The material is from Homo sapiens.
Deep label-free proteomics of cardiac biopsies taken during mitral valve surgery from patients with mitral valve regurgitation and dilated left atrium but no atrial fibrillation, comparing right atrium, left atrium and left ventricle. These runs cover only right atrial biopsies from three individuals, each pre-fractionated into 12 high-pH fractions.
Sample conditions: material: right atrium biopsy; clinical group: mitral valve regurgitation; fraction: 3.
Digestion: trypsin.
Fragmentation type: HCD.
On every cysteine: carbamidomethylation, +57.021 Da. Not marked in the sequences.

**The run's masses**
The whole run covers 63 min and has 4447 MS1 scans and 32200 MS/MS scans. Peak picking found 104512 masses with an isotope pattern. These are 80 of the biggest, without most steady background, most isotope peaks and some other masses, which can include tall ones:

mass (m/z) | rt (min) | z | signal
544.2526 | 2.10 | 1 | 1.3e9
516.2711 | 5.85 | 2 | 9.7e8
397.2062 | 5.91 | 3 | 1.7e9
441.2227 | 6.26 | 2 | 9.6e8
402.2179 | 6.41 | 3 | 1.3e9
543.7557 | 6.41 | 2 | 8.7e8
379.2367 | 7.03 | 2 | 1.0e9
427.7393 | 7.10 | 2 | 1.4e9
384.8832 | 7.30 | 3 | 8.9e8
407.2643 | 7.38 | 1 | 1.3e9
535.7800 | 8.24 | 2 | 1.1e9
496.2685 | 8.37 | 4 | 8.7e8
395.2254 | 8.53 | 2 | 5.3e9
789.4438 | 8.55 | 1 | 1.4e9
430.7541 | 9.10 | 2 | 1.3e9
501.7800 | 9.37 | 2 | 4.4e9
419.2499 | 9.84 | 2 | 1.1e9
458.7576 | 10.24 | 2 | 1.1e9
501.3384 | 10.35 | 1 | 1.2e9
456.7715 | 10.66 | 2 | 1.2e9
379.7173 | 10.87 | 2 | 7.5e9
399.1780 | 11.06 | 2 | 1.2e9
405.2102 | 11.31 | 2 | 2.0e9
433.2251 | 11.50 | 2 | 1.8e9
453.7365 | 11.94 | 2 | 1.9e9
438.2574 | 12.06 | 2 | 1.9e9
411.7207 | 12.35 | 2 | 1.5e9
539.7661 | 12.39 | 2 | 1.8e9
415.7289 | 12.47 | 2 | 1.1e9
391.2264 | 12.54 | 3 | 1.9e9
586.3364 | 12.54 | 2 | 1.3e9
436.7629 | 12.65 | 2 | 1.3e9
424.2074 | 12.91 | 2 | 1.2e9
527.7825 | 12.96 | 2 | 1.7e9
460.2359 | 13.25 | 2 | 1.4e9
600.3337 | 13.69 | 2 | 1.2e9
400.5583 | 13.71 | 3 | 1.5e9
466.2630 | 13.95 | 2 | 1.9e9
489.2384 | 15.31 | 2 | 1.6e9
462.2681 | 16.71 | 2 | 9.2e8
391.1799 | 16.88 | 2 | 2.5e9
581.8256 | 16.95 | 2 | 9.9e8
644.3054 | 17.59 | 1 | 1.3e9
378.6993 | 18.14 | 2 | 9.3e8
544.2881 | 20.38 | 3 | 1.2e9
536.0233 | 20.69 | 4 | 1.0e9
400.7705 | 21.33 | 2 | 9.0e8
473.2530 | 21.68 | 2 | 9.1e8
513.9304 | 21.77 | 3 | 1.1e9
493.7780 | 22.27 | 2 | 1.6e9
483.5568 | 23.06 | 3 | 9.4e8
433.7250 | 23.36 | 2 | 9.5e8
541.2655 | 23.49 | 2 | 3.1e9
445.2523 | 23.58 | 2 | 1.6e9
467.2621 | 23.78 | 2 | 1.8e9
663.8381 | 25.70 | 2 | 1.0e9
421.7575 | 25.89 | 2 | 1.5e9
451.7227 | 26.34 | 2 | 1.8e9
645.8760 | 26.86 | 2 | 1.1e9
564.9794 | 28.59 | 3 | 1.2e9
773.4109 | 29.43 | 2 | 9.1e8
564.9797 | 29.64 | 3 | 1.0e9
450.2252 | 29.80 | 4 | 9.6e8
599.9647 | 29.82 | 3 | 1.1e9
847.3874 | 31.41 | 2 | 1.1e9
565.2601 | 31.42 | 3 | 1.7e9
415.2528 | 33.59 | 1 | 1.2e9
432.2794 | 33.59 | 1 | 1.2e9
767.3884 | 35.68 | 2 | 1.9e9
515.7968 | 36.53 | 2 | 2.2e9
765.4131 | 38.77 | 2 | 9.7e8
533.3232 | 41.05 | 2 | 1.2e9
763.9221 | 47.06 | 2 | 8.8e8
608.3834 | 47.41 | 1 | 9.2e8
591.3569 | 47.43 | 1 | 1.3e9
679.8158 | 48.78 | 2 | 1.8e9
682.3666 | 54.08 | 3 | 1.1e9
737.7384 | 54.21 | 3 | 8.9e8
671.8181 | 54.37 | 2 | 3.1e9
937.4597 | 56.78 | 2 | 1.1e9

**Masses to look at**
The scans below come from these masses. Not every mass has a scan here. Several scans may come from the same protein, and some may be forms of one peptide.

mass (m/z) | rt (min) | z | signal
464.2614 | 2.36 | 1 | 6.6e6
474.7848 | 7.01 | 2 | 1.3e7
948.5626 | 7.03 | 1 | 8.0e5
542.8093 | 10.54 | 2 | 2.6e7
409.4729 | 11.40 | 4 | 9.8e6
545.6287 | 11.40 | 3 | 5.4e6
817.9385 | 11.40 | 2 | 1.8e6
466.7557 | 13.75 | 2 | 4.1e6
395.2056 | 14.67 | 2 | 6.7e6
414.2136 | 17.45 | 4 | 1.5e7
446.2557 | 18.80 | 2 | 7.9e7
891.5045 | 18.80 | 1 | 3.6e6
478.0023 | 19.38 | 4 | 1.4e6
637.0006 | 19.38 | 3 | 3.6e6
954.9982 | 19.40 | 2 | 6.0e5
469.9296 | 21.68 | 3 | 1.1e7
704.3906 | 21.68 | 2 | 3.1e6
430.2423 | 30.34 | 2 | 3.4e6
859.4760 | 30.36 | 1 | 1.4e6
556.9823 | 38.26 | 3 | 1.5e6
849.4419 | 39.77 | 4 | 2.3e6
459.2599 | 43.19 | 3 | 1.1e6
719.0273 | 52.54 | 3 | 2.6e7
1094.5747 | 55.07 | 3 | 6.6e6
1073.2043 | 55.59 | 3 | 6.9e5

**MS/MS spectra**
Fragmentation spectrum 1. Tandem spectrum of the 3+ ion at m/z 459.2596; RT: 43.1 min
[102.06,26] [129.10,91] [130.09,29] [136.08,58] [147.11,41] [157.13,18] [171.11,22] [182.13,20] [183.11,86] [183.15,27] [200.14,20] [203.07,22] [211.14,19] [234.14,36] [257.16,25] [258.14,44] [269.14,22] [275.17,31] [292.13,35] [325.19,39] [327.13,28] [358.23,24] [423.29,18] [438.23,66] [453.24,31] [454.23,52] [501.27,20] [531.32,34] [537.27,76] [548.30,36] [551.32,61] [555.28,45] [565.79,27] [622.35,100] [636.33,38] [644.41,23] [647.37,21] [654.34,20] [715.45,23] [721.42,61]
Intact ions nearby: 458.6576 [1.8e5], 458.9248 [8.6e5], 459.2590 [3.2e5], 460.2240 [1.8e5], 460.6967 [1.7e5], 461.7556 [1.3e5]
Fragment annotation: nothing assigned
Leading candidate: unidentified

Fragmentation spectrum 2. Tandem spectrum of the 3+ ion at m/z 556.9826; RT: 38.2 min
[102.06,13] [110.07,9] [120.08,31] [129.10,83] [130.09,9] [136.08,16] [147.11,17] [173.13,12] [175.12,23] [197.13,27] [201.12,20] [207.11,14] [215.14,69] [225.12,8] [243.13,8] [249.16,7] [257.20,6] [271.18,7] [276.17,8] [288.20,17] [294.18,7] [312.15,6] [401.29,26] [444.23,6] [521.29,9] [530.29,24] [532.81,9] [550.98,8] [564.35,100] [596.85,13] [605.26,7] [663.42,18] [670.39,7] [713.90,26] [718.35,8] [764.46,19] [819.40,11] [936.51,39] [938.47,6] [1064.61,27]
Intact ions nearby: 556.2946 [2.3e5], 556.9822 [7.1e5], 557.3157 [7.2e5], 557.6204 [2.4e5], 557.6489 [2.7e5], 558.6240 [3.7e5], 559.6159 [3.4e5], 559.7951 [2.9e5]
Fragment annotation: 175.12 = y1 +R; 288.20 = y2 +L; 401.29 = y3 +I; 564.35 = y4 +Y; 663.42 = y5 +V; 764.46 = y6 +T; 936.51 = y8 +GD; 1064.61 = y9 +K; 532.81 = y9(2+); 596.85 = y10(2+) +K; 670.39 = y11(2+) +F; 713.90 = y12(2+) +S; 243.13 = b2 +EL; 271.18 = y2-17; 225.12 = b2-18; 312.15 = b3-18; 444.23 = b8-18(2+); 102.06 = a1; 215.14 = a2; 550.98 = precursor-18(3+); 173.13 = internal-LS-28; 201.12 = internal-LS; 257.20 = internal-KK; 276.17 = internal-FK; 120.08 = imm. F; 136.08 = imm. Y
Leading candidate: ELSFKKGDTVYILR [secure, 99%]

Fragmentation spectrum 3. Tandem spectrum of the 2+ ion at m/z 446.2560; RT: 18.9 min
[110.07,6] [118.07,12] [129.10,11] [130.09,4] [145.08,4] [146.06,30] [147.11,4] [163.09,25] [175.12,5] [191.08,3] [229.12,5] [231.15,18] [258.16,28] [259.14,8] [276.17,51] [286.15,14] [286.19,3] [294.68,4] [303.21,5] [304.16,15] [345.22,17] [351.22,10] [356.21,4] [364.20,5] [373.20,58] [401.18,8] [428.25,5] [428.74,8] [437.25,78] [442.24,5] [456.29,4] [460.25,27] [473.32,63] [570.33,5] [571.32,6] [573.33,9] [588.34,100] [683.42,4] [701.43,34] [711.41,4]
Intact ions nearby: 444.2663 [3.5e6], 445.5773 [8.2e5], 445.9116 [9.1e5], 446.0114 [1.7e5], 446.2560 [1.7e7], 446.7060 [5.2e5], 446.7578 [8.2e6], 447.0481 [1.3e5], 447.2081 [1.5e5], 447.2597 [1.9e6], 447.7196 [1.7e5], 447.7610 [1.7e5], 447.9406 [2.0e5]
Fragment annotation: 147.11 = y1 +K; 303.21 = y2 +R; 473.32 = y4 +GI; 588.34 = y5 +D; 294.68 = y5(2+); 701.43 = y6 +L; 351.22 = y6(2+); 304.16 = b2 +W(kyn)L; 373.20 = b6(2+); 129.10 = y1-18; 130.09 = y1-17; 286.19 = y2-17; 456.29 = y4-17; 570.33 = y5-18; 571.32 = y5-17; 683.42 = y6-18; 286.15 = b2-18; 401.18 = b3-18; 364.20 = b6-18(2+); 163.09 = a1; 276.17 = a2; 437.25 = precursor-18(2+); 229.12 = internal-LD; 442.24 = internal-DGIR
Leading candidate: W(kyn)LDGIRK [probable, 90%]

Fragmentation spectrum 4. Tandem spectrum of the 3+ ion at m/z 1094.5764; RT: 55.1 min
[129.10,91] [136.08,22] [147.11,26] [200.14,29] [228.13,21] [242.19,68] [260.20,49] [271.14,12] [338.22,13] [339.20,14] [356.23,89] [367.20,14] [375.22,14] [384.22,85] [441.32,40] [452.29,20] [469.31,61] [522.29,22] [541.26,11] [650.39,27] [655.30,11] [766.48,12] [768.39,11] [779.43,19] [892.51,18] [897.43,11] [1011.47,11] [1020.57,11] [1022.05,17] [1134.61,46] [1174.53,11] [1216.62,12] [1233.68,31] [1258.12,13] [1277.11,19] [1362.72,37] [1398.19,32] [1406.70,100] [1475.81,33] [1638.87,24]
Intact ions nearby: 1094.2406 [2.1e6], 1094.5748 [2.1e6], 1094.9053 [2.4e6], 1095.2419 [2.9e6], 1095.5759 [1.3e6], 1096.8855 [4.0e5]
Fragment annotation: 147.11 = y1 +K; 260.20 = y2 +I; 375.22 = y3 +D; 522.29 = y4 +F; 650.39 = y5 +K; 779.43 = y6 +E; 892.51 = y7 +L; 1020.57 = y8 +Q; 1134.61 = y9 +N; 1233.68 = y10 +V; 1362.72 = y11 +E; 1475.81 = y12 +L; 1638.87 = y13 +Y; 1258.12 = y20(2+); 1406.70 = y23(2+) +PTV; 242.19 = b2 +LK; 356.23 = b3 +N; 469.31 = b4 +I; 766.48 = b7 +PTV; 129.10 = y1-18; 1398.19 = y23-17(2+); 338.22 = b3-18; 339.20 = b3-17; 452.29 = b4-17; 441.32 = a4; 200.14 = internal-NI-28; 228.13 = internal-NI; 541.26 = internal-PTVNE; 655.30 = internal-PTVNEN; 136.08 = imm. Y
Leading candidate: LKNIPTVNENLENYYLEVNQLEKFDIK at M+1 [secure, 99%]

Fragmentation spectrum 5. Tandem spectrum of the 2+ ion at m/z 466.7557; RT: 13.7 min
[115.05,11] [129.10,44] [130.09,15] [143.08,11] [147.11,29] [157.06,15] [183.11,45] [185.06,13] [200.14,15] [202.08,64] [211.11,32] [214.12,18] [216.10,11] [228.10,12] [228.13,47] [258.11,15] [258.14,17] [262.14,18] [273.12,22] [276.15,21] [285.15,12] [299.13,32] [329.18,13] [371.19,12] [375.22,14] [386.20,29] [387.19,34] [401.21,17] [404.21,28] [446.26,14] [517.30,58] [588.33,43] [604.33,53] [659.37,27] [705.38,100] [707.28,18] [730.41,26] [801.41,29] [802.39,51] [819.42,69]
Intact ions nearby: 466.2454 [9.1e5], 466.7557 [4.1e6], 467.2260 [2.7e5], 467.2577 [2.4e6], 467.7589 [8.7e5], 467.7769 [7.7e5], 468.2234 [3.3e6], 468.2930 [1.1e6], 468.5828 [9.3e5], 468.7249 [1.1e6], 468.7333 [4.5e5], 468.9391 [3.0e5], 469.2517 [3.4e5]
Fragment annotation: 147.11 = y1 +K; 276.15 = y2 +E; 404.21 = y3 +Q; 517.30 = y4 +I; 604.33 = y5 +S; 705.38 = y6 +T; 819.42 = y7 +N; 228.13 = b2 +LN; 329.18 = b3 +T; 129.10 = y1-18; 130.09 = y1-17; 258.14 = y2-18; 386.20 = y3-18; 387.19 = y3-17; 801.41 = y7-18; 802.39 = y7-17; 401.21 = y7-18(2+); 211.11 = b2-17; 200.14 = a2; 216.10 = internal-NT; 258.11 = internal-QE; 371.19 = internal-IQE
Leading candidate: LNTSIQEK [secure, 99%]

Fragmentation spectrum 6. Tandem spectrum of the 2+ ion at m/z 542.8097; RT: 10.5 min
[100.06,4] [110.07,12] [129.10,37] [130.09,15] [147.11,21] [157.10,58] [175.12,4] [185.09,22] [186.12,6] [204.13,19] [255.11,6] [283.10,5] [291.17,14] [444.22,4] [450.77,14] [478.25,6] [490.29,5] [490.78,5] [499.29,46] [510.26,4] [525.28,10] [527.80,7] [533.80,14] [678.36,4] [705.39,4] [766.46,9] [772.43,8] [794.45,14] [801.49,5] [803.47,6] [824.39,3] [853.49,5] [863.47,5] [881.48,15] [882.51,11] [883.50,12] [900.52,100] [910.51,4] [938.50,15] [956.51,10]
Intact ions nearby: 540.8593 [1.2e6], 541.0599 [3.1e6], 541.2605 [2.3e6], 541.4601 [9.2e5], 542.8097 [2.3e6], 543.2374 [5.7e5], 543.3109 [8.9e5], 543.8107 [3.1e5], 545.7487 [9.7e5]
Fragment annotation: 147.11 = y1 +K; 204.13 = y2 +G; 291.17 = y3 +S; 803.47 = y8; 900.52 = y9 +P; 450.77 = y9(2+); 499.29 = y10(2+) +P; 185.09 = b2 +SP; 794.45 = b8; 881.48 = b9 +S; 938.50 = b10 +G; 129.10 = y1-18; 130.09 = y1-17; 186.12 = y2-18; 882.51 = y9-18; 883.50 = y9-17; 490.29 = y10-18(2+); 490.78 = y10-17(2+); 863.47 = b9-18; 157.10 = a2; 766.46 = a8; 853.49 = a9; 910.51 = a10; 533.80 = precursor-18(2+)
Leading candidate: SPPVRGSLSGK [secure, 99%]

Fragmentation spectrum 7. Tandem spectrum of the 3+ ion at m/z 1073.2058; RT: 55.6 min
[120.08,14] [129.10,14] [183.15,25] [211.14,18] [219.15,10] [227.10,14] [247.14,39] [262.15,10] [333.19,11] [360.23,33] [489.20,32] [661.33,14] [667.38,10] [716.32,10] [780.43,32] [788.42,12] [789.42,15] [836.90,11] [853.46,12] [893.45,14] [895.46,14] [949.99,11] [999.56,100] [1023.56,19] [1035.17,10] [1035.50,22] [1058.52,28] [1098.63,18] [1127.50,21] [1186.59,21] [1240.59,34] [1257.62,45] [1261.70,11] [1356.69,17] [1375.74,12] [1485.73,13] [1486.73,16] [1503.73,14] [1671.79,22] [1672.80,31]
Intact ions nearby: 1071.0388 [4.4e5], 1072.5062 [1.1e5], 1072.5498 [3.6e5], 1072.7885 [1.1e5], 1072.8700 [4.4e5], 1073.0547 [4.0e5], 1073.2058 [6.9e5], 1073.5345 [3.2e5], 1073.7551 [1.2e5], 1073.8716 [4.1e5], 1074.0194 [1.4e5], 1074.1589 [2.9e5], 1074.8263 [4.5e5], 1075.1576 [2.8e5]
Fragment annotation: 333.19 = y2 +WK; 661.33 = y5 +AQE; 789.42 = y6 +K; 999.56 = y8 +PL; 1098.63 = y9 +V; 1261.70 = y10 +Y; 1375.74 = y11 +N; 1503.73 = y25(2+); 1035.17 = y26(3+) +P; 211.14 = b2 +LP; 1240.59 = b11; 129.10 = y1-18; 183.15 = a2; 489.20 = internal-PEFD; 667.38 = internal-PLKAQE; 716.32 = internal-PEFDLN; 120.08 = imm. F; 1035.50 = y26(3+) iso1
Leading candidate: LPPTLNLDCSEPEFDLNYVPLKAQEWK at M+1 [probable, 90%]

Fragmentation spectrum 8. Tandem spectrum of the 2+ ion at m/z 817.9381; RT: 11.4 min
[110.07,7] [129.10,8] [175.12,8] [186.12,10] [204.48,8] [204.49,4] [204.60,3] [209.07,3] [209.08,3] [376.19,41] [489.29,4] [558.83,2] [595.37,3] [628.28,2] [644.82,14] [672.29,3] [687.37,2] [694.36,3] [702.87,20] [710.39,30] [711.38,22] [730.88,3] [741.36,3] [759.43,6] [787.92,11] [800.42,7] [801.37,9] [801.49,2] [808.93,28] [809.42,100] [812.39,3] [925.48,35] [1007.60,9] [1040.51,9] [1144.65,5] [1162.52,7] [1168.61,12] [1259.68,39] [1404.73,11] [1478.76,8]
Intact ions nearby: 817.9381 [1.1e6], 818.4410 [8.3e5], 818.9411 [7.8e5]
Fragment annotation: 175.12 = y1 +R; 376.19 = y3 +NS; 628.28 = y5 +HD; 741.36 = y6 +I; 812.39 = y7 +A; 925.48 = y8 +L; 1040.51 = y9 +D; 1168.61 = y10 +K; 711.38 = y12(2+) +PR; 595.37 = b5; 710.39 = b6 +D; 1007.60 = b9 +LAI; 1144.65 = b10 +H; 1259.68 = b11 +D; 687.37 = b12(2+) +N; 730.88 = b13(2+) +S; 1404.73 = y12-17; 702.87 = y12-17(2+); 186.12 = a2; 808.93 = precursor-18(2+); 809.42 = precursor-17(2+); 110.07 = imm. H
Leading candidate: NVPRKDLAIHDNSR [secure, 99%]

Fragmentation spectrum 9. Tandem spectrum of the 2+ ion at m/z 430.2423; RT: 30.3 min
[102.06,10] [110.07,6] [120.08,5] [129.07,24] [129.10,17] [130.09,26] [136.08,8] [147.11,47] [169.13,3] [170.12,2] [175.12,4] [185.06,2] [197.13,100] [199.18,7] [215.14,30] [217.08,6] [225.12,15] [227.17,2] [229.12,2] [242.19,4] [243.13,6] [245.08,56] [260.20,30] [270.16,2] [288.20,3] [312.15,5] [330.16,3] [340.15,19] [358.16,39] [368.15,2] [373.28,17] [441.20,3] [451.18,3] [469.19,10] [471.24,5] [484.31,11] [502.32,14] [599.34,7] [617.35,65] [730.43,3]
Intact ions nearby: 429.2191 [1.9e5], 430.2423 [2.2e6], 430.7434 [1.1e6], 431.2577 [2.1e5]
Fragment annotation: 147.11 = y1 +K; 260.20 = y2 +I; 373.28 = y3 +L; 502.32 = y4 +E; 617.35 = y5 +D; 730.43 = y6 +I; 243.13 = b2 +EI; 358.16 = b3 +D; 129.10 = y1-18; 130.09 = y1-17; 242.19 = y2-18; 484.31 = y4-18; 599.34 = y5-18; 225.12 = b2-18; 340.15 = b3-18; 469.19 = b4-18; 102.06 = a1; 215.14 = a2; 330.16 = a3; 199.18 = internal-LI-28; 217.08 = internal-DE-28; 227.17 = internal-LI; 229.12 = internal-ID; 245.08 = internal-DE; 471.24 = internal-IDEL
Leading candidate: EIDELIK [probable, 95%]

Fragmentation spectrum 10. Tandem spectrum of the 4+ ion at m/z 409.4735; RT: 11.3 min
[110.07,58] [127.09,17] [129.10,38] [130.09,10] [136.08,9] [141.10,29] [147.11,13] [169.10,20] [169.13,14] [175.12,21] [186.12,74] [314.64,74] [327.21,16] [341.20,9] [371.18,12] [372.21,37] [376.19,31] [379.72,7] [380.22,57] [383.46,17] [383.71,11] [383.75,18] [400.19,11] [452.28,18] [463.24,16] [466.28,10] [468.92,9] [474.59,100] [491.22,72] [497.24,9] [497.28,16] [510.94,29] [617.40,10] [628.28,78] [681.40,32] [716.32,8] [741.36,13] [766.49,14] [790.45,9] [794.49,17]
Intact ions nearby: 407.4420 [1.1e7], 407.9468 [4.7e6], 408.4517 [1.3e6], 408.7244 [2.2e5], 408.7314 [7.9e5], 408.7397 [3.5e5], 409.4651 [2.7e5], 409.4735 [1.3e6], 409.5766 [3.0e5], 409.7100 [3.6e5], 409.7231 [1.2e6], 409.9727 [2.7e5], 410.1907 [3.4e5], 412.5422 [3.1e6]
Same neutral mass as scan 8, in a different charge state and at about the same time. The peaks in common include that scan's y1, y3, y5 and y6.
Fragment annotation: 175.12 = y1 +R; 376.19 = y3 +NS; 491.22 = y4 +D; 628.28 = y5 +H; 314.64 = y5(2+); 741.36 = y6 +I; 371.18 = y6(2+); 463.24 = y8(2+) +LA; 474.59 = y12(3+); 186.12 = a2; 497.28 = internal-PRKD; 681.40 = internal-PRKDLA; 110.07 = imm. H
Leading candidate: NVPRKDLAIHDNSR [secure, 99%]

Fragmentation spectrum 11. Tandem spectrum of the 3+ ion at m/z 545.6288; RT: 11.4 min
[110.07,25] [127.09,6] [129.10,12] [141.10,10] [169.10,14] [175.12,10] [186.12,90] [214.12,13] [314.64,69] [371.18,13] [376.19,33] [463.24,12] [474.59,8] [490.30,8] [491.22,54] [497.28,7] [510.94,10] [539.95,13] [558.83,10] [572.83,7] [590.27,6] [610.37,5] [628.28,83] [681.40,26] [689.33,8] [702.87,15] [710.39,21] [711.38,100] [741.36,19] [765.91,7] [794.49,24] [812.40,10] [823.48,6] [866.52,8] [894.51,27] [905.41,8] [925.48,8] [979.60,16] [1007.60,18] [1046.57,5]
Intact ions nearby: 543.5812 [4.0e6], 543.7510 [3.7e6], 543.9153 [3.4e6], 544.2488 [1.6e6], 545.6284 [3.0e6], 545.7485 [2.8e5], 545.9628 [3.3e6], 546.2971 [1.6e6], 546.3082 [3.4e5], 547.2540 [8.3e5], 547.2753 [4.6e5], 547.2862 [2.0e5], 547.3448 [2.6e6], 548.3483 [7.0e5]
The same neutral mass as scan 10, in a different charge state and at about the same time. The peaks in common include scan 10's y3, y4, y5, y5(2+), y6, y6(2+), y8(2+) and y12(3+).
Fragment annotation: 175.12 = y1 +R; 376.19 = y3 +NS; 491.22 = y4 +D; 628.28 = y5 +H; 314.64 = y5(2+); 741.36 = y6 +I; 371.18 = y6(2+); 812.40 = y7 +A; 925.48 = y8 +L; 463.24 = y8(2+); 711.38 = y12(2+); 474.59 = y12(3+); 214.12 = b2 +NV; 710.39 = b6; 823.48 = b7 +L; 894.51 = b8 +A; 1007.60 = b9 +I; 572.83 = b10(2+) +H; 702.87 = y12-17(2+); 186.12 = a2; 866.52 = a8; 979.60 = a9; 539.95 = precursor-17(3+); 497.28 = internal-PRKD; 610.37 = internal-PRKDL; 681.40 = internal-PRKDLA; 110.07 = imm. H
Leading candidate: NVPRKDLAIHDNSR [secure, 99%]

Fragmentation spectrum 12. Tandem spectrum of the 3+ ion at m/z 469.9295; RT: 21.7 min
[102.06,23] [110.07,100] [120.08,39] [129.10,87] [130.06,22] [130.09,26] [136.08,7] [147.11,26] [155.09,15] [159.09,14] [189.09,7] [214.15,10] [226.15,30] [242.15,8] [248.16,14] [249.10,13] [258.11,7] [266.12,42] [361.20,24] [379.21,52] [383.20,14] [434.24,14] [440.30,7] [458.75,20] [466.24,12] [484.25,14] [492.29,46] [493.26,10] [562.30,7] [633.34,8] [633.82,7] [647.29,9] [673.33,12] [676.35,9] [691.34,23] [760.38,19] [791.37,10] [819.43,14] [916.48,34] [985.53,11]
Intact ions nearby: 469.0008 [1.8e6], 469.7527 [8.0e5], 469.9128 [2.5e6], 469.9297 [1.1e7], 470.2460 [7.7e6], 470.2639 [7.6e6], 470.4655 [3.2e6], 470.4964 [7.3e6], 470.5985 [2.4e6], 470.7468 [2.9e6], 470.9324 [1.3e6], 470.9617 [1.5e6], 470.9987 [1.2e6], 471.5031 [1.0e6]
Fragment annotation: 147.11 = y1 +K; 248.16 = y2 +T; 434.24 = y3 +W; 562.30 = y4 +Q; 691.34 = y5 +E; 819.43 = y6 +K; 916.48 = y7 +P; 458.75 = y7(2+); 266.12 = b2 +HQ; 379.21 = b3 +I; 492.29 = b4 +L; 129.10 = y1-18; 130.09 = y1-17; 673.33 = y5-18; 249.10 = b2-17; 361.20 = b3-18; 214.15 = internal-QI-28; 226.15 = internal-PK; 242.15 = internal-QI; 258.11 = internal-EQ; 102.06 = imm. E; 110.07 = imm. H; 159.09 = imm. W
Leading candidate: HQILPKEQWTK [secure, 99%]

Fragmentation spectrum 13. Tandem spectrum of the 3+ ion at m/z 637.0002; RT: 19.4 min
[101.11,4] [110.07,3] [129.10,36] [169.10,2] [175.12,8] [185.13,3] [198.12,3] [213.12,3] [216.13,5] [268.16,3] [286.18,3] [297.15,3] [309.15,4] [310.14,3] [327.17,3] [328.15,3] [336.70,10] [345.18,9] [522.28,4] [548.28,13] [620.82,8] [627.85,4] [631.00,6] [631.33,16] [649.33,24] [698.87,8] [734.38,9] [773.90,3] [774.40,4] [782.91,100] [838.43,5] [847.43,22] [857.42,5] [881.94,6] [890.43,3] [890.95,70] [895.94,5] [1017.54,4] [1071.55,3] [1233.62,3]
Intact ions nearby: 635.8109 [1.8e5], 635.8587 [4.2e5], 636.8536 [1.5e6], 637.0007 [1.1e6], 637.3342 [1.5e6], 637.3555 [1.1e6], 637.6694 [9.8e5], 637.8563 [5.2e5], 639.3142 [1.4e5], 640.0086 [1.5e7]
Fragment annotation: 175.12 = y1 +R; 548.28 = y5; 890.43 = y9; 620.82 = y12(2+) +PPR; 649.33 = y13(2+) +G; 698.87 = y14(2+) +V; 734.38 = y15(2+) +A; 782.91 = y16(2+) +P; 522.28 = y16(3+); 847.43 = y17(2+) +E; 890.95 = y18(2+) +S; 216.13 = b2 +KS; 345.18 = b3 +E; 773.90 = y16-18(2+); 774.40 = y16-17(2+); 838.43 = y17-18(2+); 881.94 = y18-18(2+); 198.12 = b2-18; 327.17 = b3-18; 328.15 = b3-17; 101.11 = a1; 631.00 = precursor-18(3+); 631.33 = precursor-17(3+); 169.10 = internal-PA; 268.16 = internal-PAV
Leading candidate: KSEPAVGPPRGLGDQSASR [secure, 99%]

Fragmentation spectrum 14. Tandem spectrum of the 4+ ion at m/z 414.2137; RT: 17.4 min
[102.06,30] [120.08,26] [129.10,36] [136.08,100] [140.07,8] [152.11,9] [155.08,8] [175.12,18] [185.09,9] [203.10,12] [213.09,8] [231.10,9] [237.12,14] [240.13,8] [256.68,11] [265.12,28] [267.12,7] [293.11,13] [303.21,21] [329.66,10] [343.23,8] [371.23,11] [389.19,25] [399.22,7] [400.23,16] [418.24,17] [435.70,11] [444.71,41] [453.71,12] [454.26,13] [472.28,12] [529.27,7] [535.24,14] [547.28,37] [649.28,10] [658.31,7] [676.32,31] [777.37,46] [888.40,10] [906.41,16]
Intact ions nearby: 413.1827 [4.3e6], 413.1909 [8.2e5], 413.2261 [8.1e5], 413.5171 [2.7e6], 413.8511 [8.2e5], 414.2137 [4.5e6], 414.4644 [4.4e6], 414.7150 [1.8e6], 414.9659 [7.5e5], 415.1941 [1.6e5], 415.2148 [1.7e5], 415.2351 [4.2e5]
Fragment annotation: nothing assigned
Leading candidate: no confident match

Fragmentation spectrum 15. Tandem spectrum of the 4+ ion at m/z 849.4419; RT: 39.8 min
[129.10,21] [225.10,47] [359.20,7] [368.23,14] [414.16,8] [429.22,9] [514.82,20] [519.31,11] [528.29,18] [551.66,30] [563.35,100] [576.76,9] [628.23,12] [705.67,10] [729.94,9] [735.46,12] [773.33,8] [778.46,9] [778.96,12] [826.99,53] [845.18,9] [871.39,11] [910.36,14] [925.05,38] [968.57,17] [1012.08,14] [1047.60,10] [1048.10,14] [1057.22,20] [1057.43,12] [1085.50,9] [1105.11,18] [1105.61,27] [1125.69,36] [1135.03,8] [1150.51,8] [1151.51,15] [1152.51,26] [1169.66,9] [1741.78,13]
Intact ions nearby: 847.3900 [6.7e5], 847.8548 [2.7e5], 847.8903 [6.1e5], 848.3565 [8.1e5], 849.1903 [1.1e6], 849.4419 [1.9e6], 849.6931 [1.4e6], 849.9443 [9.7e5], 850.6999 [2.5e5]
Fragment annotation: 735.46 = y6; 368.23 = y6(2+); 514.82 = y9(2+) +PPV; 1125.69 = y10 +P; 563.35 = y10(2+); 729.94 = y13(2+) +PHV; 778.46 = y14(2+) +P; 519.31 = y14(3+); 826.99 = y15(2+) +P; 551.66 = y15(3+); 925.05 = y17(2+) +PV; 968.57 = y18(2+) +S; 1012.08 = y19(2+) +S; 1047.60 = y20(2+) +A; 1105.11 = y21(2+) +D; 1057.22 = y30(3+); 225.10 = b2 +SH; 628.23 = b6; 910.36 = b9 +PNA; 1057.43 = b10 +F; 773.33 = b15(2+); 1741.78 = b17 +PV; 871.39 = b17(2+); 1085.50 = b21(2+); 1135.03 = b22(2+) +V; 414.16 = internal-DNSP; 429.22 = internal-PPPH; 528.29 = internal-PPPHV; 778.96 = y14(2+) iso1; 1048.10 = y20(2+) iso1; 1105.61 = y21(2+) iso1
Leading candidate: SHSDNSPNAFKDASSPVPPPHVPPPVPPLRPR at M+1 [secure, 99%]

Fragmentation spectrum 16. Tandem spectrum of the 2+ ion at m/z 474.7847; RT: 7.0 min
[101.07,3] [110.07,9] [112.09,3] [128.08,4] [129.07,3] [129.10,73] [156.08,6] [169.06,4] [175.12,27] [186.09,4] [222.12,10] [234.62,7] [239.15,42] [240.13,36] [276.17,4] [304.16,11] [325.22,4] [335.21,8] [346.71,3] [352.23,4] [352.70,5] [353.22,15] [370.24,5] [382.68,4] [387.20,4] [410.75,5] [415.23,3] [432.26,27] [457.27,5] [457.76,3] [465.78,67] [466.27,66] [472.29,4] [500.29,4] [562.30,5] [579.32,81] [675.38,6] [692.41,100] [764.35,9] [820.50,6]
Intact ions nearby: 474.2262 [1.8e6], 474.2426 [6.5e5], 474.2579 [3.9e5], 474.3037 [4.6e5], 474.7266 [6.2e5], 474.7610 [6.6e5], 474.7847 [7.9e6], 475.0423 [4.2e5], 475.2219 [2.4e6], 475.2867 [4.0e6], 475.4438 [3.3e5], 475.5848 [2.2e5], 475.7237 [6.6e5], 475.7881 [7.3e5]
Fragment annotation: 175.12 = y1 +R; 304.16 = y2 +E; 432.26 = y3 +K; 579.32 = y4 +F; 692.41 = y5 +I; 346.71 = y5(2+); 820.50 = y6 +K; 410.75 = y6(2+); 370.24 = b3 +QKI; 415.23 = y3-17; 562.30 = y4-17; 675.38 = y5-17; 239.15 = b2-18; 240.13 = b2-17; 352.23 = b3-18; 353.22 = b3-17; 500.29 = b4-17; 101.07 = a1; 465.78 = precursor-18(2+); 466.27 = precursor-17(2+); 276.17 = internal-FK; 112.09 = imm. R-17
Leading candidate: QKIFKER [secure, 99%]

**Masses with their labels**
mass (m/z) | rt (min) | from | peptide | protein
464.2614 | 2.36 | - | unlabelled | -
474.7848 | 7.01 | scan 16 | QKIFKER | UNC45B
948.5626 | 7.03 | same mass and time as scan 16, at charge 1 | QKIFKER | UNC45B
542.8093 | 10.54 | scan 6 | SPPVRGSLSGK | VCAN
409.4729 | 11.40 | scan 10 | NVPRKDLAIHDNSR | UNC45B
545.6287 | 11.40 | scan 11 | NVPRKDLAIHDNSR | UNC45B
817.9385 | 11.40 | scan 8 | NVPRKDLAIHDNSR | UNC45B
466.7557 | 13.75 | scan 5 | LNTSIQEK | UNC45B
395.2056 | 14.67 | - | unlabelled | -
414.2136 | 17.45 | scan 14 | unlabelled | -
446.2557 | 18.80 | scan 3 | W(kyn)LDGIRK | UQCRB
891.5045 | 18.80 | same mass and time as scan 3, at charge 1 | W(kyn)LDGIRK | UQCRB
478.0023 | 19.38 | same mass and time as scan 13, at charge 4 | KSEPAVGPPRGLGDQSASR | SORBS2
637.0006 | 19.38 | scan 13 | KSEPAVGPPRGLGDQSASR | SORBS2
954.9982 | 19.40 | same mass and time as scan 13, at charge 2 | KSEPAVGPPRGLGDQSASR | SORBS2
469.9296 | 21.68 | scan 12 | HQILPKEQWTK | UQCRB
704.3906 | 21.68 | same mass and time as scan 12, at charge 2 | HQILPKEQWTK | UQCRB
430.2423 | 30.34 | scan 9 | EIDELIK | SBDS (or a close relative)
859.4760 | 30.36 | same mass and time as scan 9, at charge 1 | EIDELIK | SBDS (or a close relative)
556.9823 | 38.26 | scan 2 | ELSFKKGDTVYILR | SORBS2
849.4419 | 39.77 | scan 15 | SHSDNSPNAFKDASSPVPPPHVPPPVPPLRPR at M+1 | SORBS2
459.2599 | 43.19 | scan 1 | unlabelled | -
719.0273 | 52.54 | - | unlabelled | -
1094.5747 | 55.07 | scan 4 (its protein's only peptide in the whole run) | LKNIPTVNENLENYYLEVNQLEKFDIK at M+1 | LUM (rests on one peptide)
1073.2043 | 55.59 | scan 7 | LPPTLNLDCSEPEFDLNYVPLKAQEWK at M+1 | OXSM

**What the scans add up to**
- Scans 2, 13 and 15: 3 peptides of Sorbin and SH3 domain-containing protein 2 (SORBS2, O94875). These scans cover residues 152-183, 258-276 and 881-894 of its 1100 residues.
- Scans 3 and 12: 2 peptides of Cytochrome b-c1 complex subunit 7 (UQCRB, P14927). These scans cover residues 13-19 and 73-83 of its 111 residues.
- Scans 5, 8, 10, 11 and 16: 3 peptides of Protein unc-45 homolog B (UNC45B, Q8IWX7). These scans cover residues 120-127, 306-319 and 755-761 of its 931 residues.